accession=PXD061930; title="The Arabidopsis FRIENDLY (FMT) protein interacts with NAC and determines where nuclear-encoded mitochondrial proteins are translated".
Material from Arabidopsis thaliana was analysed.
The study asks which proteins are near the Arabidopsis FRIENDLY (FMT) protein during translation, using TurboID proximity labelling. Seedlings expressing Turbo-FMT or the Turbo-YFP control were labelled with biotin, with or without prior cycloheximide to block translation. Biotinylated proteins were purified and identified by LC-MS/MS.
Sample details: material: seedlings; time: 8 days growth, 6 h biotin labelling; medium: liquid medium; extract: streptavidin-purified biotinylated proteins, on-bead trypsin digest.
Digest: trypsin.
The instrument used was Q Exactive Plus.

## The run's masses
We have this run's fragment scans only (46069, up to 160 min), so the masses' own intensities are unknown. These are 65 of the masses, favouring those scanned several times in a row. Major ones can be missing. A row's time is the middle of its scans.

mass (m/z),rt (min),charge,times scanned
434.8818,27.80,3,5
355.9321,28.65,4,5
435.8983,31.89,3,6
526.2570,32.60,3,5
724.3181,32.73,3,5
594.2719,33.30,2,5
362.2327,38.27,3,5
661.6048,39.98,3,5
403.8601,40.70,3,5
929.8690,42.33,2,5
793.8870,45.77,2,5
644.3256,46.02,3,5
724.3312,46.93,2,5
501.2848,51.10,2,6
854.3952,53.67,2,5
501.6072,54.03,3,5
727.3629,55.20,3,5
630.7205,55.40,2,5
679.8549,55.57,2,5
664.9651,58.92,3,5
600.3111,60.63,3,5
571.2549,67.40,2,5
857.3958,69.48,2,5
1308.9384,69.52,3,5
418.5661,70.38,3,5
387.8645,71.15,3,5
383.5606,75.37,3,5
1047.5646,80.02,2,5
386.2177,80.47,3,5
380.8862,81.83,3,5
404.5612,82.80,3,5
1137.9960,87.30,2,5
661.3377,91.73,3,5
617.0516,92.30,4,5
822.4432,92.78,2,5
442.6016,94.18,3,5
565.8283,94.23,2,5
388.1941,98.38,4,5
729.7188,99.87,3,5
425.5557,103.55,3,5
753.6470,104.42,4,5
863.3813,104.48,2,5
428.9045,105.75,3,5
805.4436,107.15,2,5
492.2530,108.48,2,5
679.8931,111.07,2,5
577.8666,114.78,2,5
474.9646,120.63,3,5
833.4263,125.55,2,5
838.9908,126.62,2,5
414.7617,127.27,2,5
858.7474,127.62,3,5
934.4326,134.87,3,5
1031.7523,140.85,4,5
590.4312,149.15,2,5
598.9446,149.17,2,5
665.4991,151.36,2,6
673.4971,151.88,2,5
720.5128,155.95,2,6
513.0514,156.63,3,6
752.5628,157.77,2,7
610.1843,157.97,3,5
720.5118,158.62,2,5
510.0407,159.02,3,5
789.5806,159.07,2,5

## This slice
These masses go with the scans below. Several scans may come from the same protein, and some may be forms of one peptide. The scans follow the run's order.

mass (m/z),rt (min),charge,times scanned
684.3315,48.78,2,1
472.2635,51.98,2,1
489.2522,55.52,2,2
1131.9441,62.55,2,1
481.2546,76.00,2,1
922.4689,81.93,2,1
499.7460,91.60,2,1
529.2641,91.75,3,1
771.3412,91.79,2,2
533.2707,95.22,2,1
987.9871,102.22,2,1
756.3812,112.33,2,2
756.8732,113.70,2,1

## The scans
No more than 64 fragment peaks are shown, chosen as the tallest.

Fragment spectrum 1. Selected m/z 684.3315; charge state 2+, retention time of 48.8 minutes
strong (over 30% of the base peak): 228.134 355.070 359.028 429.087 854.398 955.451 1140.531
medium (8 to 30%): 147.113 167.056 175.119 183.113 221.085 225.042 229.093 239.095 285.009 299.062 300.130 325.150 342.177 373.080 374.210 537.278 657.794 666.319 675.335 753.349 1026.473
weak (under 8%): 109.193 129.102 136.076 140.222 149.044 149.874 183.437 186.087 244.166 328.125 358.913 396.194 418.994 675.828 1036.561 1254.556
Peptide candidates:
  INNATTSEQSFR | confident, 99%
Fragment assignments: [(175.12, "y(1)+"), (537.28, "y(4)+"), (666.32, "y(5)+"), (753.35, "y(6)+"), (854.40, "y(7)+"), (955.45, "y(8)+"), (1026.47, "y(9)+"), (1140.53, "y(10)+"), (1254.56, "y(11)+"), (228.13, "b(2)+"), (342.18, "b(3)+"), (325.15, "b(3)-NH3+"), (186.09, "internal NA"), (229.09, "internal NN"), (300.13, "internal NNA")]

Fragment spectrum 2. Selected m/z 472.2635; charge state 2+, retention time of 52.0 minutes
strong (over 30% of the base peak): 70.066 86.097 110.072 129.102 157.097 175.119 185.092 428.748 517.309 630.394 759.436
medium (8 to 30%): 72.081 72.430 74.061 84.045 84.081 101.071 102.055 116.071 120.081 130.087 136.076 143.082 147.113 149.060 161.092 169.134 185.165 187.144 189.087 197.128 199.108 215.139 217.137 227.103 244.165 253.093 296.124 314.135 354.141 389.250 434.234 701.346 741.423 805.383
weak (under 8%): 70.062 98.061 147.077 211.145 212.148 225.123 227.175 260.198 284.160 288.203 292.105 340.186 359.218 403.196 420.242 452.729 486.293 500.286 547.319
Peptide candidates:
  SPELQTIR | confident, 99%
Fragment assignments: [(175.12, "y(1)+"), (288.20, "y(2)+"), (389.25, "y(3)+"), (517.31, "y(4)+"), (630.39, "y(5)+"), (759.44, "y(6)+"), (428.75, "y(7)++"), (185.09, "b(2)+"), (314.14, "b(3)+"), (500.29, "y(4)-NH3+"), (741.42, "y(6)-H2O+"), (296.12, "b(3)-H2O+"), (157.10, "a(2)+"), (187.14, "internal TI-CO"), (197.13, "internal TI-H2O"), (199.11, "internal PE-CO"), (215.14, "internal TI"), (227.10, "internal PE"), (340.19, "internal PEL"), (70.07, "imm. P"), (74.06, "imm. T"), (84.05, "imm. E-H2O"), (86.10, "imm. L/I"), (101.07, "imm. Q"), (102.06, "imm. E")]

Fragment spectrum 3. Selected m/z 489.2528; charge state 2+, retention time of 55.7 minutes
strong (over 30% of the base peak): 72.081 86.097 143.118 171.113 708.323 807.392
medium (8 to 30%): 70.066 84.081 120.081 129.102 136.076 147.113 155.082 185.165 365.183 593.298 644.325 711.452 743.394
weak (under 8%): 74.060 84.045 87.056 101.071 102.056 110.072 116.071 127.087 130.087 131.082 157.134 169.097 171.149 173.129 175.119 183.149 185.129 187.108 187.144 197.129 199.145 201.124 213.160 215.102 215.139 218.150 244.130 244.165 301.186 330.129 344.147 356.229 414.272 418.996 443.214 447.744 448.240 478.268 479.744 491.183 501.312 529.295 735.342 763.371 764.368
Peptide candidates:
  AVVDDLM(ox)AK | confident, 99%
Fragment assignments: [(147.11, "y(1)+"), (218.15, "y(2)+"), (365.18, "y(3)+"), (478.27, "y(4)+"), (593.30, "y(5)+"), (708.32, "y(6)+"), (807.39, "y(7)+"), (171.11, "b(2)+"), (129.10, "y(1)-H2O+"), (130.09, "y(1)-NH3+"), (201.12, "y(2)-NH3+"), (301.19, "y(3)-CH4SO+"), (414.27, "y(4)-CH4SO+"), (529.30, "y(5)-CH4SO+"), (644.33, "y(6)-CH4SO+"), (743.39, "y(7)-CH4SO+"), (143.12, "a(2)+"), (171.15, "internal VV-CO"), (187.11, "internal VD-CO"), (199.15, "internal VV"), (215.10, "internal VD"), (330.13, "internal VDD"), (344.15, "internal DDL"), (443.21, "internal VDDL"), (491.18, "internal DDLM(ox)"), (72.08, "imm. V"), (84.08, "imm. K-NH3"), (86.10, "imm. L/I")]

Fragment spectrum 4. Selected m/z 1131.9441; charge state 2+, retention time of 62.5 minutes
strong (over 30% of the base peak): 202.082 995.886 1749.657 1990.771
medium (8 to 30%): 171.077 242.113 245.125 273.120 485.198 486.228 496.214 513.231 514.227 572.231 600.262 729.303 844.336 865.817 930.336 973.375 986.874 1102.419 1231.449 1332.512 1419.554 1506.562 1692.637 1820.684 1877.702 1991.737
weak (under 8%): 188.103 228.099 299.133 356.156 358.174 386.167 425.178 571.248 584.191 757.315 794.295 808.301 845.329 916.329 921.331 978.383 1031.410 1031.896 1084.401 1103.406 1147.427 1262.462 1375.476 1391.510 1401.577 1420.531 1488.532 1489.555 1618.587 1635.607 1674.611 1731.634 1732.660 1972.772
Peptide candidates:
  SGGAP(ox)GAGGESSTEEEDESHDEL | probable, 90%
Fragment assignments: [(513.23, "y(4)+"), (600.26, "y(5)+"), (729.30, "y(6)+"), (973.38, "y(8)+"), (1102.42, "y(9)+"), (1231.45, "y(10)+"), (1332.51, "y(11)+"), (1506.56, "y(13)+"), (1635.61, "y(14)+"), (1692.64, "y(15)+"), (1749.66, "y(16)+"), (1820.68, "y(17)+"), (1877.70, "y(18)+"), (1990.77, "y(19)+"), (995.89, "y(19)++"), (1031.41, "y(20)++"), (202.08, "b(3)+"), (273.12, "b(4)+"), (386.17, "b(5)+"), (514.23, "b(7)+"), (571.25, "b(8)+"), (757.32, "b(10)+"), (844.34, "b(11)+"), (1419.55, "b(16)+"), (1084.40, "y(9)-H2O+"), (1674.61, "y(15)-H2O+"), (1731.63, "y(16)-H2O+"), (1972.77, "y(19)-H2O+"), (986.87, "y(19)-H2O++"), (425.18, "b(6)-H2O+"), (496.21, "b(7)-H2O+"), (1732.66, "b(19)-H2O+"), (245.13, "a(4)+"), (358.17, "a(5)+"), (486.23, "a(7)+"), (171.08, "internal P(ox)G"), (242.11, "internal GAP(ox)"), (299.13, "internal GGAP(ox)"), (356.16, "internal P(ox)GAGG"), (485.20, "internal P(ox)GAGGE")]

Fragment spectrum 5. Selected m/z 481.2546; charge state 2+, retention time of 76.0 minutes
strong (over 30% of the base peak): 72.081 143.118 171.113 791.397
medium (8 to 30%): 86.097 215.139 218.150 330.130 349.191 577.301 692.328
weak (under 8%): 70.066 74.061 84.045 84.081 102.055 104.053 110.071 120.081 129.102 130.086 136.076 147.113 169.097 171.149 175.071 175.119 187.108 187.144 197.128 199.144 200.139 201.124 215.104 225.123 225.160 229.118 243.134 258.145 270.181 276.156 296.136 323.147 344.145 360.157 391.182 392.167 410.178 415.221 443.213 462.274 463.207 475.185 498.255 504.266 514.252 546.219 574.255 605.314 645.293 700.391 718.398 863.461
Against scan 3, this peptide measures about 16.00 Da lighter. Shared peaks include that scan's b(2)+, y(1)+ and y(2)+. Shifted by that mass: scan 3's y(3)+ to 349.19, y(4)+ to 462.27, y(5)+ to 577.30, y(6)+ to 692.33, y(7)+ to 791.40.
Peptide candidates:
  AVVDDLMAK | confident, 99%
Fragment assignments: [(147.11, "y(1)+"), (218.15, "y(2)+"), (349.19, "y(3)+"), (462.27, "y(4)+"), (577.30, "y(5)+"), (692.33, "y(6)+"), (791.40, "y(7)+"), (171.11, "b(2)+"), (270.18, "b(3)+"), (129.10, "y(1)-H2O+"), (130.09, "y(1)-NH3+"), (200.14, "y(2)-H2O+"), (201.12, "y(2)-NH3+"), (143.12, "a(2)+"), (171.15, "internal VV-CO"), (187.11, "internal VD-CO"), (199.14, "internal VV"), (215.10, "internal VD"), (229.12, "internal DL"), (330.13, "internal VDD"), (344.15, "internal DDL"), (360.16, "internal DLM"), (443.21, "internal VDDL"), (475.19, "internal DDLM"), (72.08, "imm. V"), (84.08, "imm. K-NH3"), (86.10, "imm. L/I"), (104.05, "imm. M")]

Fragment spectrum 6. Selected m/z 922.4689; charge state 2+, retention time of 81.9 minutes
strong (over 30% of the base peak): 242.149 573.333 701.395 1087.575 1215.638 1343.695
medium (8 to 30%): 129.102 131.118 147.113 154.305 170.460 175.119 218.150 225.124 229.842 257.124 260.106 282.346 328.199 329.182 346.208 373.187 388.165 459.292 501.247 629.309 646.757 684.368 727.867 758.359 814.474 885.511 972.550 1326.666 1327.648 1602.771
Peptide candidates:
  LQMQQQDSAIQNLQAK | confident, 99%
Fragment assignments: [(147.11, "y(1)+"), (218.15, "y(2)+"), (346.21, "y(3)+"), (459.29, "y(4)+"), (573.33, "y(5)+"), (701.40, "y(6)+"), (814.47, "y(7)+"), (885.51, "y(8)+"), (972.55, "y(9)+"), (1087.58, "y(10)+"), (1215.64, "y(11)+"), (1343.70, "y(12)+"), (1602.77, "y(14)+"), (242.15, "b(2)+"), (373.19, "b(3)+"), (501.25, "b(4)+"), (629.31, "b(5)+"), (129.10, "y(1)-H2O+"), (328.20, "y(3)-H2O+"), (329.18, "y(3)-NH3+"), (684.37, "y(6)-NH3+"), (1326.67, "y(12)-NH3+"), (727.87, "y(13)-NH3++"), (225.12, "b(2)-NH3+"), (257.12, "internal QQ"), (260.11, "internal QM"), (388.17, "internal QMQ")]

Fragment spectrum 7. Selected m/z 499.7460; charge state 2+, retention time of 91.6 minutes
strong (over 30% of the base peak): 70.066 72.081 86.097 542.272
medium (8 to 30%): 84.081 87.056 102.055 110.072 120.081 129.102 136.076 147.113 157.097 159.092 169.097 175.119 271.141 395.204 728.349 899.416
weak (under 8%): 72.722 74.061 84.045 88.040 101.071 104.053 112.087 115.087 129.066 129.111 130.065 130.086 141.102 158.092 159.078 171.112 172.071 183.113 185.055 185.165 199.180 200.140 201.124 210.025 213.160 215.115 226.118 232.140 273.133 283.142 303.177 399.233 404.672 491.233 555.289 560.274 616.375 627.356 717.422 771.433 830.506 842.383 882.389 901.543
Peptide candidates:
  VGNWFYGR | confident, 99%
Fragment assignments: [(175.12, "y(1)+"), (232.14, "y(2)+"), (395.20, "y(3)+"), (542.27, "y(4)+"), (728.35, "y(5)+"), (899.42, "y(7)+"), (157.10, "b(2)+"), (271.14, "b(3)+"), (158.09, "y(1)-NH3+"), (215.12, "y(2)-NH3+"), (882.39, "y(7)-NH3+"), (129.10, "a(2)+"), (491.23, "prec-NH3++"), (172.07, "internal GN"), (72.08, "imm. V"), (87.06, "imm. N"), (112.09, "imm. R-NH3"), (120.08, "imm. F"), (136.08, "imm. Y"), (159.09, "imm. W")]

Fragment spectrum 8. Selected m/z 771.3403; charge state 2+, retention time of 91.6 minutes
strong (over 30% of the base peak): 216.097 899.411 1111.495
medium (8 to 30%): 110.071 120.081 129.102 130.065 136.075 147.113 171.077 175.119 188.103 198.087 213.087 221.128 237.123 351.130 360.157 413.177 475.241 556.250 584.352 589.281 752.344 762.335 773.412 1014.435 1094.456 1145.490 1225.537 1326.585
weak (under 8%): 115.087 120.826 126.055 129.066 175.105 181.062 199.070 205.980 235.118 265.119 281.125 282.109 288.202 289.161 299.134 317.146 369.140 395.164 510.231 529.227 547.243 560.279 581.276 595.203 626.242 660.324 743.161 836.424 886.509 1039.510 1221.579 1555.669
Peptide candidates:
  QSTNPDFYNWNR | confident, 99%
Fragment assignments: [(175.12, "y(1)+"), (289.16, "y(2)+"), (475.24, "y(3)+"), (589.28, "y(4)+"), (752.34, "y(5)+"), (899.41, "y(6)+"), (1014.44, "y(7)+"), (1111.50, "y(8)+"), (556.25, "y(8)++"), (1225.54, "y(9)+"), (1326.59, "y(10)+"), (216.10, "b(2)+"), (317.15, "b(3)+"), (1094.46, "y(8)-NH3+"), (547.24, "y(8)-H2O++"), (198.09, "b(2)-H2O+"), (199.07, "b(2)-NH3+"), (299.13, "b(3)-H2O+"), (413.18, "b(4)-H2O+"), (510.23, "b(5)-H2O+"), (626.24, "b(6)-NH3+"), (188.10, "a(2)+"), (762.34, "prec-H2O++"), (213.09, "internal PD"), (360.16, "internal PDF"), (120.08, "imm. F"), (136.08, "imm. Y")]

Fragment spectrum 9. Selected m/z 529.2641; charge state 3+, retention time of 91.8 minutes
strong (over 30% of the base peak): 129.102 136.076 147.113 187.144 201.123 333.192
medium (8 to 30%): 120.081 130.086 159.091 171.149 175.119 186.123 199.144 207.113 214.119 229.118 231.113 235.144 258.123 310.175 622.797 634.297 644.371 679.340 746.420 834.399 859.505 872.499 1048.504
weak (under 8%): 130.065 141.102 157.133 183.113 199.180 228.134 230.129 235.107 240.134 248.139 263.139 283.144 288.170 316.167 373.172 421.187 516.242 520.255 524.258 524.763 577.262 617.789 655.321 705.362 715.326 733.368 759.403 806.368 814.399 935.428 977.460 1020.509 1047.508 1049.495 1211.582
Peptide candidates:
  QFYVNVEKEDWK isolated at M+1 | probable, 90%
Fragment assignments: [(147.11, "y(1)+"), (333.19, "y(2)+"), (577.26, "y(4)+"), (705.36, "y(5)+"), (834.40, "y(6)+"), (1047.51, "y(8)+"), (524.26, "y(8)++"), (655.32, "y(10)++"), (129.10, "y(1)-H2O+"), (130.09, "y(1)-NH3+"), (316.17, "y(2)-NH3+"), (258.12, "b(2)-H2O+"), (421.19, "b(3)-H2O+"), (520.26, "b(4)-H2O+"), (634.30, "b(5)-H2O+"), (733.37, "b(6)-H2O+"), (617.79, "b(10)-H2O++"), (248.14, "a(2)+"), (373.17, "internal KED"), (120.08, "imm. F"), (136.08, "imm. Y"), (159.09, "imm. W"), (524.76, "y(8)++ iso1"), (1048.50, "y(8)+ iso1")]

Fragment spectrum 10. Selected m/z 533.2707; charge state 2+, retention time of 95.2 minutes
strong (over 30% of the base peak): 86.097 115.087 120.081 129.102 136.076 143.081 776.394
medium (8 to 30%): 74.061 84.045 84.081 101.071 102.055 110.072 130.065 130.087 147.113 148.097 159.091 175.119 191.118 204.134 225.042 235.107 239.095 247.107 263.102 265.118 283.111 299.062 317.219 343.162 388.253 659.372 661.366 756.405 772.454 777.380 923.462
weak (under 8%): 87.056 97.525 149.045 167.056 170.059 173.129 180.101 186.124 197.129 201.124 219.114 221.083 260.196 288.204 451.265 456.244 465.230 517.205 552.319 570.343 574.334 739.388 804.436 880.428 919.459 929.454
Peptide candidates:
  AAFDSWQIK | confident, 99%
Fragment assignments: [(147.11, "y(1)+"), (260.20, "y(2)+"), (388.25, "y(3)+"), (574.33, "y(4)+"), (661.37, "y(5)+"), (776.39, "y(6)+"), (923.46, "y(7)+"), (143.08, "b(2)+"), (129.10, "y(1)-H2O+"), (130.09, "y(1)-NH3+"), (115.09, "a(2)+"), (191.12, "internal AF-CO"), (219.11, "internal AF"), (235.11, "internal FD-CO"), (263.10, "internal FD"), (517.21, "internal DSWQ"), (84.05, "imm. Q-NH3"), (84.08, "imm. K-NH3"), (86.10, "imm. L/I"), (101.07, "imm. Q"), (120.08, "imm. F"), (159.09, "imm. W")]

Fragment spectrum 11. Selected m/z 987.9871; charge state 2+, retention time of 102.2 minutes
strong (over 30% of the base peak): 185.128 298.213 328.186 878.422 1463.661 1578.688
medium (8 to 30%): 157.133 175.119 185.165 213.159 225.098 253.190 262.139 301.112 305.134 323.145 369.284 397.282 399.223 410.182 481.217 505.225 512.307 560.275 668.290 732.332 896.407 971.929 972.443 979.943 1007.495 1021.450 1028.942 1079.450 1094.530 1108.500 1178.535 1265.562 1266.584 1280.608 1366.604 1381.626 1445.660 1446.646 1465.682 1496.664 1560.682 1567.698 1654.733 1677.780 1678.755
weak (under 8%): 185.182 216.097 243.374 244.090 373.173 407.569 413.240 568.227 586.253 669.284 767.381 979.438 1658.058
Peptide candidates:
  LAIVDPTSGDQPLYNEDK | confident, 99%
Fragment assignments: [(262.14, "y(2)+"), (505.23, "y(4)+"), (668.29, "y(5)+"), (878.42, "y(7)+"), (1178.54, "y(10)+"), (1265.56, "y(11)+"), (1366.60, "y(12)+"), (1463.66, "y(13)+"), (732.33, "y(13)++"), (1578.69, "y(14)+"), (1677.78, "y(15)+"), (185.13, "b(2)+"), (298.21, "b(3)+"), (397.28, "b(4)+"), (512.31, "b(5)+"), (373.17, "y(3)-H2O+"), (1445.66, "y(13)-H2O+"), (1446.65, "y(13)-NH3+"), (1560.68, "y(14)-H2O+"), (157.13, "a(2)+"), (369.28, "a(4)+"), (185.17, "internal IV-CO"), (213.16, "internal IV"), (216.10, "internal DQ-CO"), (244.09, "internal DQ"), (301.11, "internal GDQ"), (328.19, "internal IVD"), (399.22, "internal AIVD")]

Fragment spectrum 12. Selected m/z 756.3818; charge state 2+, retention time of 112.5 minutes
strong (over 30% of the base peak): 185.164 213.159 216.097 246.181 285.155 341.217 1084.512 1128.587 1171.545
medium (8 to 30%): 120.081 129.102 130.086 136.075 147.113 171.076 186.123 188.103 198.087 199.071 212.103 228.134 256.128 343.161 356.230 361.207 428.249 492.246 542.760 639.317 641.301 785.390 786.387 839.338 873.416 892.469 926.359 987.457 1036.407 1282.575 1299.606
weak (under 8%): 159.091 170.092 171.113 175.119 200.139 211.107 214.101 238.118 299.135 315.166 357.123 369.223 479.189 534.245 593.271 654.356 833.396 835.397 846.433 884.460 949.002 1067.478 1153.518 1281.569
Peptide candidates:
  LVQSPNSFFMDVK | confident, 99%
Fragment assignments: [(147.11, "y(1)+"), (246.18, "y(2)+"), (361.21, "y(3)+"), (492.25, "y(4)+"), (639.32, "y(5)+"), (786.39, "y(6)+"), (873.42, "y(7)+"), (987.46, "y(8)+"), (1084.51, "y(9)+"), (542.76, "y(9)++"), (1171.55, "y(10)+"), (1299.61, "y(11)+"), (213.16, "b(2)+"), (341.22, "b(3)+"), (428.25, "b(4)+"), (129.10, "y(1)-H2O+"), (130.09, "y(1)-NH3+"), (1067.48, "y(9)-NH3+"), (534.25, "y(9)-NH3++"), (1282.58, "y(11)-NH3+"), (641.30, "y(11)-H2O++"), (185.16, "a(2)+"), (188.10, "internal QS-CO"), (198.09, "internal QS-H2O"), (200.14, "internal VQ-CO"), (212.10, "internal PN"), (216.10, "internal QS"), (228.13, "internal VQ"), (299.14, "internal SPN"), (315.17, "internal VQS"), (593.27, "internal PNSFF"), (120.08, "imm. F")]

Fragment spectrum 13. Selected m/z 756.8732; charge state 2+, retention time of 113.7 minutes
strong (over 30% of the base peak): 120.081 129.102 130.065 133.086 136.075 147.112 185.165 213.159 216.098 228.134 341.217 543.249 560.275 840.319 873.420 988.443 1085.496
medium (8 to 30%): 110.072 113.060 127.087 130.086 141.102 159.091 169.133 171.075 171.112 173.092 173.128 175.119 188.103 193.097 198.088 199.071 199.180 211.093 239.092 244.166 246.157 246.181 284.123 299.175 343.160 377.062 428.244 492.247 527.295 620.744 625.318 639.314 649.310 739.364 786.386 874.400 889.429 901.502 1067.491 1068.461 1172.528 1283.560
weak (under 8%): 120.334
Compared with scan 12, this peptide measures about 0.98 Da heavier. Shared peaks include scan 12's b(3)+, b(4)+, y(1)+, y(2)+, y(4)+, y(5)+, y(6)+ and y(7)+. Shifted by that mass, divided by the ion's charge: scan 12's y(8)+ to 988.44, y(9)+ to 1085.50, y(9)++ to 543.25, y(10)+ to 1172.53.
Peptide candidates:
  LVQSPN(deam)SFFMDVK | probable, 90%
Fragment assignments: [(147.11, "y(1)+"), (246.18, "y(2)+"), (492.25, "y(4)+"), (639.31, "y(5)+"), (786.39, "y(6)+"), (873.42, "y(7)+"), (988.44, "y(8)+"), (1085.50, "y(9)+"), (543.25, "y(9)++"), (1172.53, "y(10)+"), (213.16, "b(2)+"), (341.22, "b(3)+"), (428.24, "b(4)+"), (129.10, "y(1)-H2O+"), (130.09, "y(1)-NH3+"), (1067.49, "y(9)-H2O+"), (1068.46, "y(9)-NH3+"), (1283.56, "y(11)-NH3+"), (185.17, "a(2)+"), (188.10, "internal QS-CO"), (198.09, "internal QS-H2O"), (216.10, "internal QS"), (228.13, "internal VQ"), (120.08, "imm. F")]

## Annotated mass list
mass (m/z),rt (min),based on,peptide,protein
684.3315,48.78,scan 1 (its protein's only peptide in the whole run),INNATTSEQSFR,hypothetical protein (A0A384L8D6) (rests on one peptide)
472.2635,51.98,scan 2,SPELQTIR,KIN14A
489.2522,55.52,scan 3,AVVDDLM(ox)AK,PAE7
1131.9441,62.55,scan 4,SGGAP(ox)GAGGESSTEEEDESHDEL,BIP2
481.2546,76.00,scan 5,AVVDDLMAK,PAE7
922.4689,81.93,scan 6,LQMQQQDSAIQNLQAK,KIN14A
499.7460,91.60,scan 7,VGNWFYGR,PAE7
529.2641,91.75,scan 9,QFYVNVEKEDWK isolated at M+1,TIF4A-2
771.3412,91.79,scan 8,QSTNPDFYNWNR,PAE7 (or a close relative)
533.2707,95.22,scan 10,AAFDSWQIK,PAE7 (or a close relative)
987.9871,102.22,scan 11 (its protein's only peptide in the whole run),LAIVDPTSGDQPLYNEDK,ASN3 (rests on one peptide)
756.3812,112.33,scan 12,LVQSPNSFFMDVK,RPS27A (or a close relative)
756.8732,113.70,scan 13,LVQSPN(deam)SFFMDVK,RPS27A (or a close relative)

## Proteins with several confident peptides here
- Scans 2 and 6: 2 peptides of Kinesin-like protein KIN-14A (KIN14A, Q9LX99). These scans cover residues 566-581 and 810-817 of its 1273 residues.
- Scans 3, 5, 7, 8 and 10: 4 peptides of Pectin acetylesterase 7 (PAE7, Q940J8). These scans cover residues 104-115, 149-157, 264-272 and 360-367 of its 391 residues. 2 of the peptides could also come from a close relative.